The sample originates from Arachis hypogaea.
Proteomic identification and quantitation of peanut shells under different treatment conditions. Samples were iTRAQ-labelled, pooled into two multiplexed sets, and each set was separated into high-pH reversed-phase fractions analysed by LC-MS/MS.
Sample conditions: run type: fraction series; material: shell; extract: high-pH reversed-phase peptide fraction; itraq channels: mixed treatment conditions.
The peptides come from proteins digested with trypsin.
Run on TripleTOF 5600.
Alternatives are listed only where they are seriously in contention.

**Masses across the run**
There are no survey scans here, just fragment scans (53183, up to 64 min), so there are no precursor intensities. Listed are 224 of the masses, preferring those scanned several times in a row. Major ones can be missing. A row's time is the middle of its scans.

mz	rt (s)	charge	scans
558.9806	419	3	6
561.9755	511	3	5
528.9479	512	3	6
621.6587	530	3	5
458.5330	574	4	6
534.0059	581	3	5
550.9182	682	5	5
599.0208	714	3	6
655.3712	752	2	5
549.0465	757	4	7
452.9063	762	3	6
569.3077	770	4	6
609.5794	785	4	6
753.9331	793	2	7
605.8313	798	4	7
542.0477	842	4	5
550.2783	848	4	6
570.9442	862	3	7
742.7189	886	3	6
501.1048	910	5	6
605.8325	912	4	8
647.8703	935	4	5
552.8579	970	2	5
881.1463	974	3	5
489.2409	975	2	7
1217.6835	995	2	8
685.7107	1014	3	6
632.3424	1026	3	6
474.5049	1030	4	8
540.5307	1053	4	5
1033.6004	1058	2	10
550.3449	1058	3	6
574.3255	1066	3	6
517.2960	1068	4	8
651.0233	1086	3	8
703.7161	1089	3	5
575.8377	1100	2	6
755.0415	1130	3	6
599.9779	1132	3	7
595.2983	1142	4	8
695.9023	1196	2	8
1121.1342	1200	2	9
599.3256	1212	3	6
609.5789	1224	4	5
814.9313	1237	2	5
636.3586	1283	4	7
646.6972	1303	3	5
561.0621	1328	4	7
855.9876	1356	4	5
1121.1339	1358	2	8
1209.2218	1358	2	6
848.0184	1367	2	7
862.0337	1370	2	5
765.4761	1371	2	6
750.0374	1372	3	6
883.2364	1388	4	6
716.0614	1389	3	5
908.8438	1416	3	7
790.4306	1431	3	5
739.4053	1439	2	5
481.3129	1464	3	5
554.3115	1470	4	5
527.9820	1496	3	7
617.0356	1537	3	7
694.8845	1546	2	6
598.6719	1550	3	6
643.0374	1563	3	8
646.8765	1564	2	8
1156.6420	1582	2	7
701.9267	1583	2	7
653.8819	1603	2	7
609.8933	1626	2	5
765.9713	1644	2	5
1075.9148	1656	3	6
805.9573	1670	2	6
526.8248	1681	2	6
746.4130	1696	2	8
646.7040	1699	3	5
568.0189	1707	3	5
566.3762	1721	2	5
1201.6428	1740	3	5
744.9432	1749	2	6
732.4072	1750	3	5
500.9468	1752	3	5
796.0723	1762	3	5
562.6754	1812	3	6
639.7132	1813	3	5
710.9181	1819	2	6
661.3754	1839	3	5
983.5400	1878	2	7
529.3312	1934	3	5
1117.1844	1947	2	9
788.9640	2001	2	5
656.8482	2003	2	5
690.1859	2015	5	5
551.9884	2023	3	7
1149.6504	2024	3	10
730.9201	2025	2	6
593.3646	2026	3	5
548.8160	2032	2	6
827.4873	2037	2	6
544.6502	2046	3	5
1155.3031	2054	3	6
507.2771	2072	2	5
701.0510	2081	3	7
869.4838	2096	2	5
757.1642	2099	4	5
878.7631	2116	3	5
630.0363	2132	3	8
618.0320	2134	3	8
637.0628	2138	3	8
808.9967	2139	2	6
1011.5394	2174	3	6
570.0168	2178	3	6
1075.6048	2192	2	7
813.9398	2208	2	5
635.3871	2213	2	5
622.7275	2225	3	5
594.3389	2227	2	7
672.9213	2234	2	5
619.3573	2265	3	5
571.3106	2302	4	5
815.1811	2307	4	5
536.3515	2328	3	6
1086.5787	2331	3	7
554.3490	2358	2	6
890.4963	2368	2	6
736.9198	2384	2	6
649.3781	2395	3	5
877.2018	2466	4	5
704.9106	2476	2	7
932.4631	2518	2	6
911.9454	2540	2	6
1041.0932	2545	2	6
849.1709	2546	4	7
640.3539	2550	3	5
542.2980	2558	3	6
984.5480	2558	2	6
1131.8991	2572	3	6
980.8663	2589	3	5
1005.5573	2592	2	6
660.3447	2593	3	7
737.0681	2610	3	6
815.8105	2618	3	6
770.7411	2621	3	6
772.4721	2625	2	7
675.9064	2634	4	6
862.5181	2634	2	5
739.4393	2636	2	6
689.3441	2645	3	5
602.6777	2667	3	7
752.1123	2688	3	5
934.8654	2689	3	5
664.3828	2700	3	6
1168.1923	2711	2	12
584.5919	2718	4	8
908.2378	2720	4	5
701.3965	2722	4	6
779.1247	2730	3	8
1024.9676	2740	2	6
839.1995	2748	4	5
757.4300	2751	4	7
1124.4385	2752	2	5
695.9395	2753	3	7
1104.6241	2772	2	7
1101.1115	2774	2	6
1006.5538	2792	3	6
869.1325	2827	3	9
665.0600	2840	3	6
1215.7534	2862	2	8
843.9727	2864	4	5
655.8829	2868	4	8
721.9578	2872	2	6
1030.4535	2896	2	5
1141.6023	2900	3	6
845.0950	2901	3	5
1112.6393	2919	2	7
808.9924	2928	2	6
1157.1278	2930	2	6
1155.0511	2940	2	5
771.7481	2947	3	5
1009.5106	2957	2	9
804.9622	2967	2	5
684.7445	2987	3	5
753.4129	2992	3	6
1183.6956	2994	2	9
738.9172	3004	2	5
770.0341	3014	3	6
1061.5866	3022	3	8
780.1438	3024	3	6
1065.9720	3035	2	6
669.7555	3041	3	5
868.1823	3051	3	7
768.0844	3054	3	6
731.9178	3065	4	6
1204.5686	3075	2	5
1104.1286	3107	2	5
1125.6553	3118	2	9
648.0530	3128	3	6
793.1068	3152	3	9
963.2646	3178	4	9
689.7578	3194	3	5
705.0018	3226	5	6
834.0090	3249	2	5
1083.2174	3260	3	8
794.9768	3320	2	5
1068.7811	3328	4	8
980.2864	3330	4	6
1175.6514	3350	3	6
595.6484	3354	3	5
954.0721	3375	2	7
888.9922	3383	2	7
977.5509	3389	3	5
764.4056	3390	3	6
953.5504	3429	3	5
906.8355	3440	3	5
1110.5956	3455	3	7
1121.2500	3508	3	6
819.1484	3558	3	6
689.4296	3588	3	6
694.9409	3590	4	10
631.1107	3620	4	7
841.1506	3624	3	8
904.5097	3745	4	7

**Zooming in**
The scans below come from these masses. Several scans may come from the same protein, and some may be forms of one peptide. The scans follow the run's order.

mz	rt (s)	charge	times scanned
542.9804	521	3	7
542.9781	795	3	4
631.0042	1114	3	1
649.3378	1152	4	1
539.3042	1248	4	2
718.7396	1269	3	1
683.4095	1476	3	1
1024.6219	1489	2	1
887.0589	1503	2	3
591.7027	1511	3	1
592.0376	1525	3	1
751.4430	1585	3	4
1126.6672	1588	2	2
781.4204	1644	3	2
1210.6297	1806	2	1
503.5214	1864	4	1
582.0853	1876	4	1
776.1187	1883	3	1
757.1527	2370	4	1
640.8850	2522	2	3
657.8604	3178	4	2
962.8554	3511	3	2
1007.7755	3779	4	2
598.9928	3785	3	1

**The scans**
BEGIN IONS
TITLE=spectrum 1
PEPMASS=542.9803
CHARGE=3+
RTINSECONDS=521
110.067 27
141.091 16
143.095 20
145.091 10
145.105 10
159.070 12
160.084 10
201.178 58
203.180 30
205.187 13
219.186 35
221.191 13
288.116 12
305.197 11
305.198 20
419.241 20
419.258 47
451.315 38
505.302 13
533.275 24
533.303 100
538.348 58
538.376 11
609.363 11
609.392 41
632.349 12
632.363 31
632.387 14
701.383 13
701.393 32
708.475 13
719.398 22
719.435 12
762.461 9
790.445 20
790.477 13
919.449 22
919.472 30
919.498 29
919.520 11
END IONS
First choice: (itraq8)-NNVSAEVASK(itraq8) - 99%
Peak annotations: 451.315 y1, 538.348 y2, 609.392 y3, 305.197 y3 2+, 419.258 b1, 533.303 b2, 632.363 b3, 719.398 b4, 790.445 b5, 919.472 b6, 701.393 b4-H2O, 505.302 a2, 288.116 internal SAE

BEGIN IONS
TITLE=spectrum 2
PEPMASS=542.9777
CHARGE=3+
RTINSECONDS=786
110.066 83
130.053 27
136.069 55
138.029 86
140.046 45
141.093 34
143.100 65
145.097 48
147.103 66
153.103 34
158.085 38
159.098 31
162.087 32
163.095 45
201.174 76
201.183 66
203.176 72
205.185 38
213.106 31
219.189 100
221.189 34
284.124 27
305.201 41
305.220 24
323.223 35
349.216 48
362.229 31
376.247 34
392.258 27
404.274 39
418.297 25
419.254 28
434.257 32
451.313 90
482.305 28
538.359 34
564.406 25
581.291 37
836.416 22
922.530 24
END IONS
First choice: (itraq8)-LDEENLASK(itraq8) - 50%
Peak annotations: 451.313 y1, 538.359 y2, 305.201 y3 2+, 418.297 b1

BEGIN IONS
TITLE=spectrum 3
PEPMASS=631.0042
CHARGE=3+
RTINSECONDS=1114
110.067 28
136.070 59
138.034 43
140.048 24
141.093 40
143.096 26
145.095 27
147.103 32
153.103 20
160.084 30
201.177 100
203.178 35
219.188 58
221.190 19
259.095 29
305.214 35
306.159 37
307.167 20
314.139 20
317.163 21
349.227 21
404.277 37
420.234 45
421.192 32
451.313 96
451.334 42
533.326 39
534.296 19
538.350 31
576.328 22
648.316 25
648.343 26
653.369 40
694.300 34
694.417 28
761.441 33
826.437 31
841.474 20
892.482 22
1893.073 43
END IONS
First choice: (itraq8)-VEVEMNMTDSK(itraq8) - 99%
Peak annotations: 451.313 y1, 538.350 y2, 653.369 y3, 404.277 b1, 533.326 b2, 761.441 b4, 892.482 b5, 305.214 tag ion

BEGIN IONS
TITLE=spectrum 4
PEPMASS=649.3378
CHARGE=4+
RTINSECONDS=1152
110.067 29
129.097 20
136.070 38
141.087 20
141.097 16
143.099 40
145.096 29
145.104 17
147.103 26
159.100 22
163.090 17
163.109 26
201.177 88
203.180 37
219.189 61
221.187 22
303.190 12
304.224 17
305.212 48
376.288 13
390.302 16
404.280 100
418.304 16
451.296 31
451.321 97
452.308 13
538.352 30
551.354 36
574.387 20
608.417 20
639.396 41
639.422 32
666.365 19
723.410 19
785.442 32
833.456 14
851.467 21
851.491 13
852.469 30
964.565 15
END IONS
First choice: (itraq8)-VFN(deam)GQISDSNTDADSVTSK(itraq8) - 85%
Peak annotations: 451.321 y1, 538.352 y2, 639.396 y3, 404.280 b1, 551.354 b2, 666.365 b3, 723.410 b4, 851.467 b5, 833.456 b5-H2O, 376.288 a1, 305.212 tag ion

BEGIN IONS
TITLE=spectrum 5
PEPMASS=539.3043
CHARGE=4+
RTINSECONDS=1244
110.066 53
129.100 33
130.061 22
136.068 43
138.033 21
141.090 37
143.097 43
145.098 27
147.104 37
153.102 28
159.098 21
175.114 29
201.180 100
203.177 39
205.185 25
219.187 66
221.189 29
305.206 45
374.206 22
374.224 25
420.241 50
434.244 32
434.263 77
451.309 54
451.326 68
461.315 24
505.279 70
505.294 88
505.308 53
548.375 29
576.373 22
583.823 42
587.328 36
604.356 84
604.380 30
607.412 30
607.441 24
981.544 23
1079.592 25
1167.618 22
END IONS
First choice: (itraq8)-EAVLN(deam)GVSLEDDK(itraq8)R - 55%
Peak annotations: 607.412 y2, 1079.592 y6, 583.823 y7 2+, 434.263 b1, 505.294 b2, 604.356 b3, 981.544 b13-H2O 2+, 576.373 a3

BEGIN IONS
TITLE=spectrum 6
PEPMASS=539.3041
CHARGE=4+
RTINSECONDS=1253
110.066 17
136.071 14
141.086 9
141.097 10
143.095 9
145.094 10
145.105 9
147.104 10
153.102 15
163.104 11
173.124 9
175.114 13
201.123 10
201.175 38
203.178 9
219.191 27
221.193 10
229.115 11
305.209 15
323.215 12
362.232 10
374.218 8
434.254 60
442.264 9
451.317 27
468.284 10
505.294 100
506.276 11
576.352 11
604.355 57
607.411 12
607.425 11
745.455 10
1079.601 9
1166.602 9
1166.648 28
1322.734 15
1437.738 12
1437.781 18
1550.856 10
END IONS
First choice: (itraq8)-EAVLN(deam)GVSLEDDK(itraq8)R - 95%
Peak annotations: 607.425 y2, 1079.601 y6, 1166.648 y7, 1322.734 y9, 1437.738 y10, 1550.856 y11, 434.254 b1, 505.294 b2, 604.355 b3, 201.123 internal SL

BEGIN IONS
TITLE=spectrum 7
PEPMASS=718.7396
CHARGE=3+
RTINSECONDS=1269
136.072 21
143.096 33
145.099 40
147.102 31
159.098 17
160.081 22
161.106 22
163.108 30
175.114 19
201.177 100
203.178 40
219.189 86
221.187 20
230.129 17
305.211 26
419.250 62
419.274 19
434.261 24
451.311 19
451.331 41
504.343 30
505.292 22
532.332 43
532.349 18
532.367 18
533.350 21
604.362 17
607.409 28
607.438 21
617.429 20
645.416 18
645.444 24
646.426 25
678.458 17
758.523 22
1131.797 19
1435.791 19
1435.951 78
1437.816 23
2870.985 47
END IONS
First choice: unidentified

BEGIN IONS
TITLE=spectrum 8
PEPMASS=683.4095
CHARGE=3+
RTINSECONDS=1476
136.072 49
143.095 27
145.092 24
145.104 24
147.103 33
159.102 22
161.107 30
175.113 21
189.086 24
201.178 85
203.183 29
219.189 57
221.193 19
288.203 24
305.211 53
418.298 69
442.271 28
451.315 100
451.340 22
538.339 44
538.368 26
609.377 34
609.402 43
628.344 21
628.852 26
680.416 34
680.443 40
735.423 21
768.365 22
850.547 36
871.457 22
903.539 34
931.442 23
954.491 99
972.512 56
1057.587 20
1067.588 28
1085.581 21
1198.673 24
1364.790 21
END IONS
First choice: (itraq8)-HIDSNTLLGIAASK(itraq8) - 99%
Peak annotations: 451.315 y1, 538.339 y2, 609.377 y3, 680.416 y4, 442.271 b1, 871.457 b5, 972.512 b6, 1085.581 b7, 1198.673 b8, 628.344 b9 2+, 954.491 b6-H2O, 1067.588 b7-H2O, 1057.587 a7, 305.211 tag ion

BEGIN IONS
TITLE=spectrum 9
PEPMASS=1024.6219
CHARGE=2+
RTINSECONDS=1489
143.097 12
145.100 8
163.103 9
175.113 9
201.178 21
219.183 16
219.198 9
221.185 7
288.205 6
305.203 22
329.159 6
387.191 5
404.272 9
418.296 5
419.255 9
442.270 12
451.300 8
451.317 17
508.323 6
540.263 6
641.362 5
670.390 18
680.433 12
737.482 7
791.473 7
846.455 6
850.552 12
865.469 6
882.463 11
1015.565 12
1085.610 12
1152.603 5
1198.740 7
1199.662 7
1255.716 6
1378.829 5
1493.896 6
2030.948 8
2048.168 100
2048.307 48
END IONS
First choice: (itraq8)-HIDSNTLLGIAASK(itraq8) - 90%
Peak annotations: 451.317 y1, 680.433 y4, 850.552 y6, 1378.829 y11, 442.270 b1, 670.390 b3, 1085.610 b7, 1255.716 b9

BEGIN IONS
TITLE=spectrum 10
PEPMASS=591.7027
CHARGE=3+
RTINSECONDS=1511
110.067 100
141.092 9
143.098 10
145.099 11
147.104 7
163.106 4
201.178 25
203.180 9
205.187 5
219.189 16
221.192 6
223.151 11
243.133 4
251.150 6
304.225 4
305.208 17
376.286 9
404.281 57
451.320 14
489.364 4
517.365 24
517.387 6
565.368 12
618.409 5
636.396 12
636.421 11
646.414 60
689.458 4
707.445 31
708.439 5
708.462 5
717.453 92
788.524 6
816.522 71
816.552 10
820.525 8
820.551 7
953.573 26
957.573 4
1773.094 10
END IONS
First choice: (itraq8)-VLEAVHIAANK(itraq8) - 99%
Peak annotations: 451.320 y1, 565.368 y2, 636.396 y3, 707.445 y4, 820.525 y5, 957.573 y6, 404.281 b1, 517.365 b2, 646.414 b3, 717.453 b4, 816.522 b5, 953.573 b6, 376.286 a1, 489.364 a2, 618.409 a3, 689.458 a4, 788.524 a5, 1773.094 prec, 251.150 internal HI

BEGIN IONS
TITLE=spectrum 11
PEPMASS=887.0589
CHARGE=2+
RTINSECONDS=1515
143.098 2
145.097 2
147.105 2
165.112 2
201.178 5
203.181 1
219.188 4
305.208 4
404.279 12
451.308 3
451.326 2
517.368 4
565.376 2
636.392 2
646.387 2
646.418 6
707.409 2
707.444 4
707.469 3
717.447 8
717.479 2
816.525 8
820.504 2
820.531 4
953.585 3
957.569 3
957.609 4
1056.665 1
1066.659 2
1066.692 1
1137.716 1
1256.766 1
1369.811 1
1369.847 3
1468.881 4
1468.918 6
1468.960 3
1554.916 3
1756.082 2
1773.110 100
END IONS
Same neutral mass as scan 10, in a different charge state and at about the same time. Shared peaks include that scan's b5, b6, y1, y2, y3, y4, y5 and y6.
First choice: (itraq8)-VLEAVHIAANK(itraq8) - 99%
Peak annotations: 451.326 y1, 565.376 y2, 636.392 y3, 707.444 y4, 820.531 y5, 957.569 y6, 1056.665 y7, 1256.766 y9, 1369.811 y10, 404.279 b1, 517.368 b2, 646.418 b3, 717.447 b4, 816.525 b5, 953.585 b6, 1066.659 b7, 1137.716 b8, 1773.110 prec

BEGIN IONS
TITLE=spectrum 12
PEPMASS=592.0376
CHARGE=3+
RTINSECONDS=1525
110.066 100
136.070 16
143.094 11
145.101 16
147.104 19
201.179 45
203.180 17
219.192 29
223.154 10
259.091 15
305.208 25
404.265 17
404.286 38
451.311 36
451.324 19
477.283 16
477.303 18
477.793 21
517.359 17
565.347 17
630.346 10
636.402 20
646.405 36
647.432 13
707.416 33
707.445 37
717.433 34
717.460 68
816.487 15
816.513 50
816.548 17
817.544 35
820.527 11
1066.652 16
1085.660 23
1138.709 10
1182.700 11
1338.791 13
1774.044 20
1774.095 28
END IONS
First choice: (itraq8)-VLEAVHIAANK(itraq8) picked at isotope +1 - 99%
Peak annotations: 451.324 y1, 636.402 y3, 707.445 y4, 820.527 y5, 404.286 b1, 517.359 b2, 646.405 b3, 717.433 b4, 816.513 b5, 477.283 b6 2+, 1066.652 b7

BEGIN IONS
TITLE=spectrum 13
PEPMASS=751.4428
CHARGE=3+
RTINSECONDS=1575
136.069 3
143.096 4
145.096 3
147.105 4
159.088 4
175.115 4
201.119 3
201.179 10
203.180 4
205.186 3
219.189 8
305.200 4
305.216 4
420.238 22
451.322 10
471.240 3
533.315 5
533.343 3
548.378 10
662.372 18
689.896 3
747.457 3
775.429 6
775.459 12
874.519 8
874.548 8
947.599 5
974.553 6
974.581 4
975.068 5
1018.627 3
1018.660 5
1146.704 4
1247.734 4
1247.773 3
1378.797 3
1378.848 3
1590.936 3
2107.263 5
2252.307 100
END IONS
First choice: (itraq8)-DIELVMTQAGVSRPK(itraq8) - 99%
Peak annotations: 451.322 y1, 548.378 y2, 947.599 y6, 1018.627 y7, 1146.704 y8, 1247.734 y9, 1378.797 y10, 689.896 y10 2+, 1590.936 y12, 420.238 b1, 533.315 b2, 662.372 b3, 775.459 b4, 874.519 b5, 747.457 a4, 2252.307 prec, 305.216 tag ion

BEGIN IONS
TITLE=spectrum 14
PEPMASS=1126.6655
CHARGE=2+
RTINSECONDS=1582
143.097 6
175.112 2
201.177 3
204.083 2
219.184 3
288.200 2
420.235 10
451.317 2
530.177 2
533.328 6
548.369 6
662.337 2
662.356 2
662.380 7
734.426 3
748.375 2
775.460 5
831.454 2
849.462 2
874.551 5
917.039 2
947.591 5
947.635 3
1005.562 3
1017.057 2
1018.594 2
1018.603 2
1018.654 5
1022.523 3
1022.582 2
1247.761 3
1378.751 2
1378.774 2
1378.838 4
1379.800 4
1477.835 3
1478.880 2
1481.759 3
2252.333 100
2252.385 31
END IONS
Same neutral mass as scan 13, at another charge and at about the same time. Recurring here: scan 13's b2, b3, b4, y1, y2, y6, y9 and y10.
First choice: (itraq8)-DIELVMTQAGVSRPK(itraq8) - 99%
Peak annotations: 451.317 y1, 548.369 y2, 947.591 y6, 1247.761 y9, 1378.774 y10, 1477.835 y11, 917.039 y14 2+, 420.235 b1, 533.328 b2, 662.356 b3, 775.460 b4, 1005.562 b6

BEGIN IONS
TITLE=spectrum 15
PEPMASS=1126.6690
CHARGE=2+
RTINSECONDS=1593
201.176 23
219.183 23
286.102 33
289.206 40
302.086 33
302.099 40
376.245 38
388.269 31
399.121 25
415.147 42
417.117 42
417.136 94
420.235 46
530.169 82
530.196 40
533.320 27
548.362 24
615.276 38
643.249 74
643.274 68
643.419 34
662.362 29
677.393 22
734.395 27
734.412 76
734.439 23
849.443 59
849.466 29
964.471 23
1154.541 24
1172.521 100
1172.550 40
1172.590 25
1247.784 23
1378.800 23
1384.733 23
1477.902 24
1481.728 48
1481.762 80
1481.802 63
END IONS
The same precursor as scan 14 and at about the same time. Shared peaks include that scan's b1, b2, b3, y2 and y10.
First choice: (itraq8)-DIELVMTQAGVSRPK(itraq8) - 90%
Peak annotations: 548.362 y2, 1378.800 y10, 420.235 b1, 533.320 b2, 662.362 b3

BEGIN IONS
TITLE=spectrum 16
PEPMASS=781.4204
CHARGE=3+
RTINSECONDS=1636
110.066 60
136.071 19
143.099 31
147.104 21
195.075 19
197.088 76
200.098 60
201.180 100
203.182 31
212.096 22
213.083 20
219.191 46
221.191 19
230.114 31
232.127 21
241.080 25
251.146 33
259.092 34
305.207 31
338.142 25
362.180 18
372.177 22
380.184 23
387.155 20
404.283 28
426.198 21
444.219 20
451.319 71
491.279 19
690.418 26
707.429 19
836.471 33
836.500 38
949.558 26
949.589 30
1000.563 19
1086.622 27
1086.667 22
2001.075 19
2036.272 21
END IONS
First choice: (ac)-TAQTQEELLAEHLEQQK(itraq8) - 90%
Peak annotations: 451.319 y1, 707.429 y3, 836.471 y4, 949.558 y5, 1086.622 y6, 690.418 y3-NH3, 426.198 b4-H2O

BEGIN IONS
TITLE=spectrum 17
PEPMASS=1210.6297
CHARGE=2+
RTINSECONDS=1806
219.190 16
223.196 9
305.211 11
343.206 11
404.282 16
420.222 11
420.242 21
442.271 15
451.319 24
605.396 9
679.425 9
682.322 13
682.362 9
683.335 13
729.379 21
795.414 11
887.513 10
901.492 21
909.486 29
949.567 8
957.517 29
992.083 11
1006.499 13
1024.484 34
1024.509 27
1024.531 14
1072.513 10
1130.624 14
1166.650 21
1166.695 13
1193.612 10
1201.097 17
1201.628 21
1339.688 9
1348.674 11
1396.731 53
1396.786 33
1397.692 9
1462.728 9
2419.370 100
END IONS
First choice: (itraq8)-DFDLNN(deam)GPGLDEVGTEVPAR - 85%
Peak annotations: 343.206 y3, 442.271 y4, 729.379 y7, 957.517 y9, 1072.513 y10, 1339.688 y13, 1396.731 y14, 420.242 b1, 682.322 b3, 795.414 b4, 1024.484 b6, 1348.674 b10, 305.211 tag ion

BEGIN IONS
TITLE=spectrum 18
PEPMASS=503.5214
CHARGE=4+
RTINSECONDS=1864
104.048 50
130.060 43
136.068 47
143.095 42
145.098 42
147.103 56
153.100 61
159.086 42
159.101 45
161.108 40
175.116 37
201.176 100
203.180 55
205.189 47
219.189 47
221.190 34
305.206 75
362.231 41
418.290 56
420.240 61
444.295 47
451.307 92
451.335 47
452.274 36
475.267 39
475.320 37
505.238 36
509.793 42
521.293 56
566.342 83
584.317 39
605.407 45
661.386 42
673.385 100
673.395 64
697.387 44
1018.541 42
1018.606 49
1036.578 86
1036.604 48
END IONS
First choice: (itraq8)-RPDYISMFMDK(itraq8) - 99%
Peak annotations: 566.342 y2, 697.387 y3, 673.395 b3, 475.267 b5 2+, 1036.578 b6, 584.317 b7 2+, 509.793 b6-H2O 2+

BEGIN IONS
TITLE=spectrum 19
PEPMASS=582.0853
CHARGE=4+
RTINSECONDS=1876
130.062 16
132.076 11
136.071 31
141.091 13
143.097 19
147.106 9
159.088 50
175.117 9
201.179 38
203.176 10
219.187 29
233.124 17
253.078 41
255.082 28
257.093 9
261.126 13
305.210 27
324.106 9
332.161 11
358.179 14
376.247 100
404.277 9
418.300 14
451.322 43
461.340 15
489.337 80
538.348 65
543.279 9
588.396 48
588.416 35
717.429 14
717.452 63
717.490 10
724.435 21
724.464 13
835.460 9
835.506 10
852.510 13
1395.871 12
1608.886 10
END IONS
First choice: (itraq8)-ALVEPPYANTIQWSK(itraq8) - 95%
Peak annotations: 451.322 y1, 538.348 y2, 724.435 y3, 852.510 y4, 1608.886 y11, 376.247 b1, 489.337 b2, 588.396 b3, 717.452 b4, 835.460 y4-NH3, 461.340 a2, 261.126 internal PY, 332.161 internal PYA, 358.179 internal PPY

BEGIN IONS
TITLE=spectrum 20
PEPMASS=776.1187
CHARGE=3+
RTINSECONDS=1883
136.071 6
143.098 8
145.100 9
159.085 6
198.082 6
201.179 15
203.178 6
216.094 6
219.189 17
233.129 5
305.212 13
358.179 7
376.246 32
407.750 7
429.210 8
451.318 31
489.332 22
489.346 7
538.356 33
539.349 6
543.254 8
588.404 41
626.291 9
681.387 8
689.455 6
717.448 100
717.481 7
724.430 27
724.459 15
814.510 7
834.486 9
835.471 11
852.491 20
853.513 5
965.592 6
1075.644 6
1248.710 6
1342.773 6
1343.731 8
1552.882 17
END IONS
First choice: (itraq8)-ALVEPPYANTIQWSK(itraq8) picked at isotope +1 - 75%; (itraq8)-ALVEPPYAN(deam)TIQWSK(itraq8) - 20%
Peak annotations (first sequence): 451.318 y1, 538.356 y2, 724.430 y3, 852.491 y4, 376.246 b1, 489.332 b2, 588.404 b3, 717.448 b4, 814.510 b5, 834.486 y4-H2O, 835.471 y4-NH3, 1343.731 b10-NH3, 689.455 a4, 358.179 internal PPY, 543.254 internal PPYAN, 305.212 tag ion

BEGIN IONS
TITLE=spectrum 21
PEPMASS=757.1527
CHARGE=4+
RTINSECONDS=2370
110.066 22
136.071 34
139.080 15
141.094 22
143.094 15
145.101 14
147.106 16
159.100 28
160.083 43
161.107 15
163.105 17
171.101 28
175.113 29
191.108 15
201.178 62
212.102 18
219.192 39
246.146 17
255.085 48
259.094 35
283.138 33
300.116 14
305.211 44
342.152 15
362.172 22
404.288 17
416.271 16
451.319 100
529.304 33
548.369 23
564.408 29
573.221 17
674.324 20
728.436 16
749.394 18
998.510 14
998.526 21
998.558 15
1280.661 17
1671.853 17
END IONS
First choice: (itraq8)-SHPWWPGQIYDPSDASDFALK(itraq8) - 90%
Peak annotations: 451.319 y1, 564.408 y2, 529.304 b2, 998.510 b5, 1280.661 b8, 1671.853 b11, 573.221 internal PSDASD

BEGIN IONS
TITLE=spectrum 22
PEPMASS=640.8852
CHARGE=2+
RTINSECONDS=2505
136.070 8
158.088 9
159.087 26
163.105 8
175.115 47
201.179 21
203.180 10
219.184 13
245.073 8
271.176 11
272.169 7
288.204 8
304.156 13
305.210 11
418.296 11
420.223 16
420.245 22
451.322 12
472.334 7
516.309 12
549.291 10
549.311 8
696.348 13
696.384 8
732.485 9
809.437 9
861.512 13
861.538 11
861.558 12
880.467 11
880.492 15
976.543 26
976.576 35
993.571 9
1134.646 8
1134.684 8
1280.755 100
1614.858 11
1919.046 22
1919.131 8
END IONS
First choice: (itraq8)-DEFLALLR - 99%
Peak annotations: 288.204 y2, 472.334 y4, 732.485 y6, 861.512 y7, 420.245 b1, 549.291 b2, 696.348 b3, 809.437 b4, 880.467 b5, 993.571 b6, 271.176 y2-NH3, 1280.755 prec

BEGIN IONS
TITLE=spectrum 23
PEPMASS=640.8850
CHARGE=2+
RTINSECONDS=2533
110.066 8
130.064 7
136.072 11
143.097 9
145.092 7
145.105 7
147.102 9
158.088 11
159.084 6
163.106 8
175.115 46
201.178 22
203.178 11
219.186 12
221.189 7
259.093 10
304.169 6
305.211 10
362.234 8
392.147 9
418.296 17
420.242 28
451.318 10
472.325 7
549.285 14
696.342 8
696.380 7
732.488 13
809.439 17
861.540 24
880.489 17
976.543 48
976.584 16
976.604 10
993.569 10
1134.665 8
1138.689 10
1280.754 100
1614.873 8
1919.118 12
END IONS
The same precursor as scan 22 and at about the same time. The peaks in common include that scan's b1, b2, b3, b4, b6, y4 and y6.
First choice: (itraq8)-DEFLALLR - 99%
Peak annotations: 472.325 y4, 732.488 y6, 861.540 y7, 420.242 b1, 549.285 b2, 696.342 b3, 809.439 b4, 880.489 b5, 993.569 b6, 1280.754 prec

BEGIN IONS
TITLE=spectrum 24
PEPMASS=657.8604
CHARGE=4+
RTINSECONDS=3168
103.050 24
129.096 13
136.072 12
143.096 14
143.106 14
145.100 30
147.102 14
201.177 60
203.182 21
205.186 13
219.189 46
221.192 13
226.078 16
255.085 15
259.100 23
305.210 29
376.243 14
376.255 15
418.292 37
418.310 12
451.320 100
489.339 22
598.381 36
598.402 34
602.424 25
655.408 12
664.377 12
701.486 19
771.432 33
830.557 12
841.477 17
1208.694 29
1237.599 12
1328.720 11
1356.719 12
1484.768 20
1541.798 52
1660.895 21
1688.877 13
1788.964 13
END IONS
First choice: (itraq8)-LIDRDFGSFEGFVNEFK(itraq8) - 90%
Peak annotations: 451.320 y1, 598.381 y2, 841.477 y4, 418.292 b1, 1484.768 b10, 1541.798 b11, 1688.877 b12

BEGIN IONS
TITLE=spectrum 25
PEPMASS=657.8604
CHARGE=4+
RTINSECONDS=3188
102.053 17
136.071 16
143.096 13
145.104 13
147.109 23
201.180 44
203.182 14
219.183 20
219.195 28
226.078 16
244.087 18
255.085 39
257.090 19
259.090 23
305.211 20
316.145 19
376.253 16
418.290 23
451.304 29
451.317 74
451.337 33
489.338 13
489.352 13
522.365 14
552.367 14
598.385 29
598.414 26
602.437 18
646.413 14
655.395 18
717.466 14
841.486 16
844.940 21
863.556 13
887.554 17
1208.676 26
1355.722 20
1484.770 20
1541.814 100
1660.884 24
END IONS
The same precursor as scan 24 and at about the same time. Shared peaks include that scan's b1, b10, b11, y1, y2 and y4.
First choice: (itraq8)-LIDRDFGSFEGFVNEFK(itraq8) - 99%
Peak annotations: 451.317 y1, 598.385 y2, 841.486 y4, 418.290 b1, 646.413 b3, 1208.676 b8, 1355.722 b9, 1484.770 b10, 1541.814 b11, 844.940 b12 2+, 305.211 tag ion

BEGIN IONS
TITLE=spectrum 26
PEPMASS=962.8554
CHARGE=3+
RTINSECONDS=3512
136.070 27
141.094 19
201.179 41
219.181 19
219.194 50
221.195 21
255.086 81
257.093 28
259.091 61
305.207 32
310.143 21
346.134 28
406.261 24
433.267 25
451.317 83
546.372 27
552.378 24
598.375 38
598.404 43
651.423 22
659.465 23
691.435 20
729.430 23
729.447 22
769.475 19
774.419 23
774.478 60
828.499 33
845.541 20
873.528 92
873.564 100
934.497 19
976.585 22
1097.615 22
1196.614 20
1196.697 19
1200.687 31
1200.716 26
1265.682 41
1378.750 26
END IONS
First choice: (itraq8)-QLIDVPTEFSEEMSFVMFK(itraq8) picked at isotope +1 - 90%
Peak annotations: 451.317 y1, 598.375 y2, 729.430 y3, 828.499 y4, 433.267 b1, 774.478 b4, 873.528 b5, 1200.687 b8, 845.541 a5

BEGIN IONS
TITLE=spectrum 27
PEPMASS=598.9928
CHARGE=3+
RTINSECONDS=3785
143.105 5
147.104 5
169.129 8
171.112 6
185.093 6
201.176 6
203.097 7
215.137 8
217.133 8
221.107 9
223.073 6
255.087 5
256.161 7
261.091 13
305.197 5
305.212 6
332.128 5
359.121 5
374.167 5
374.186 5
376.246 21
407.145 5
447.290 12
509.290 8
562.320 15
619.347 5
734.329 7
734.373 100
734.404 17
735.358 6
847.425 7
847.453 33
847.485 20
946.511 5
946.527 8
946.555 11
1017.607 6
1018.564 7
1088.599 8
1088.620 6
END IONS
First choice: (itraq8)-AAN(deam)GDIVAAIMELTT - 99%
Peak annotations: 376.246 b1, 447.290 b2, 562.320 b3, 619.347 b4, 734.373 b5, 847.453 b6, 946.511 b7, 1088.599 b9, 261.091 internal ME, 359.121 internal AN(deam)GD

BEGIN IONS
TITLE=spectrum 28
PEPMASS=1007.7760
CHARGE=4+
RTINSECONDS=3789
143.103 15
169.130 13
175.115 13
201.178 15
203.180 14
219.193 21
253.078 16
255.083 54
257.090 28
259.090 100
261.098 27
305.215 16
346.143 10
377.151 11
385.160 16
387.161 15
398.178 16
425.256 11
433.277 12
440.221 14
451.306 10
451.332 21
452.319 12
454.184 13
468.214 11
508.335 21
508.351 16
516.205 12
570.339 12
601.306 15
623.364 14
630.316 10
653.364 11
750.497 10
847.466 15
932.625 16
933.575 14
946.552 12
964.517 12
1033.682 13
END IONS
First choice: unknown

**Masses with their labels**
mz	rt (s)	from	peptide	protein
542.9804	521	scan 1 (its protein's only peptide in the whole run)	(itraq8)-NNVSAEVASK(itraq8)	Triosephosphate isomerase (A0A444YP41) (rests on one peptide)
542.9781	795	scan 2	(itraq8)-LDEENLASK(itraq8) (uncertain)	-
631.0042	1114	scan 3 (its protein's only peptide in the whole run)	(itraq8)-VEVEMNMTDSK(itraq8)	BAH domain-containing protein (A0A444Z2D4) (rests on one peptide)
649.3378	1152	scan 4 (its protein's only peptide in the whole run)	(itraq8)-VFN(deam)GQISDSNTDADSVTSK(itraq8)	histone acetyltransferase (A0A445DQM7) (rests on one peptide)
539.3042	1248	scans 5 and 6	(itraq8)-EAVLN(deam)GVSLEDDK(itraq8)R	Serine hydroxymethyltransferase (A0A444WW04)
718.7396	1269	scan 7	unlabelled	-
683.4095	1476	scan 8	(itraq8)-HIDSNTLLGIAASK(itraq8)	Strictosidine synthase conserved region domain-containing protein (A0A445A1E3)
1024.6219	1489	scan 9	(itraq8)-HIDSNTLLGIAASK(itraq8)	Strictosidine synthase conserved region domain-containing protein (A0A445A1E3)
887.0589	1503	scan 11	(itraq8)-VLEAVHIAANK(itraq8)	Serine hydroxymethyltransferase (A0A444WW04)
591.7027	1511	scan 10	(itraq8)-VLEAVHIAANK(itraq8)	Serine hydroxymethyltransferase (A0A444WW04)
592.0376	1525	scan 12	(itraq8)-VLEAVHIAANK(itraq8) picked at isotope +1	Serine hydroxymethyltransferase (A0A444WW04)
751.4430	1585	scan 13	(itraq8)-DIELVMTQAGVSRPK(itraq8)	NAC-A/B domain-containing protein (A0A445B182)
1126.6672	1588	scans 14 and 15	(itraq8)-DIELVMTQAGVSRPK(itraq8)	NAC-A/B domain-containing protein (A0A445B182)
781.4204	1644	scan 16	(ac)-TAQTQEELLAEHLEQQK(itraq8)	NAC-A/B domain-containing protein (A0A445B182)
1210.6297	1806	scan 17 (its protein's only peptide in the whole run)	(itraq8)-DFDLNN(deam)GPGLDEVGTEVPAR	BAH domain-containing protein (A0A444Z2D4) (rests on one peptide)
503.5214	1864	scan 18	(itraq8)-RPDYISMFMDK(itraq8)	superoxide dismutase (A0A444XYG8)
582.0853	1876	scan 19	(itraq8)-ALVEPPYANTIQWSK(itraq8)	Probable 6-phosphogluconolactonase (A0A445BSB4)
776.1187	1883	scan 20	(itraq8)-ALVEPPYANTIQWSK(itraq8) picked at isotope +1 (uncertain)	Probable 6-phosphogluconolactonase (A0A445BSB4)
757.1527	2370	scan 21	(itraq8)-SHPWWPGQIYDPSDASDFALK(itraq8)	PWWP domain-containing protein (A0A445CUP9)
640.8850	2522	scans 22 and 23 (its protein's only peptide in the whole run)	(itraq8)-DEFLALLR	Annexin (A0A445CDT0) (rests on one peptide)
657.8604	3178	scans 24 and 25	(itraq8)-LIDRDFGSFEGFVNEFK(itraq8)	superoxide dismutase (A0A444XYG8)
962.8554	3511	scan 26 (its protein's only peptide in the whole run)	(itraq8)-QLIDVPTEFSEEMSFVMFK(itraq8) picked at isotope +1	histone acetyltransferase (A0A445DQM7) (rests on one peptide)
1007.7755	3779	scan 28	unlabelled	-
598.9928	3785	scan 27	(itraq8)-AAN(deam)GDIVAAIMELTT	NAC-A/B domain-containing protein (A0A445B182)

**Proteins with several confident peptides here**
- Scans 3 and 17: 2 peptides of BAH domain-containing protein (Ahy_B05g075955, A0A444Z2D4). These scans cover residues 403-413 and 1322-1341 of its 1591 residues.
- Scans 4 and 26: 2 peptides of histone acetyltransferase (Ahy_A03g011405, A0A445DQM7). These scans cover residues 152-170 and 404-422 of its 474 residues.
- Scans 6, 10, 11 and 12: 2 peptides of Serine hydroxymethyltransferase (Ahy_Scaffold1g107467, A0A444WW04). These scans cover residues 398-408 and 672-685 of its 1232 residues. Scan 5 may belong here too.
- Scans 13, 14, 15, 16 and 27: 3 peptides of NAC-A/B domain-containing protein (Ahy_A10g046983, A0A445B182). These scans cover residues 2-18, 174-188 and 195-209 of its 209 residues.
- Scans 18, 24 and 25: 2 peptides of superoxide dismutase (Ahy_B08g089654, A0A444XYG8). These scans cover residues 56-72 and 148-158 of its 213 residues.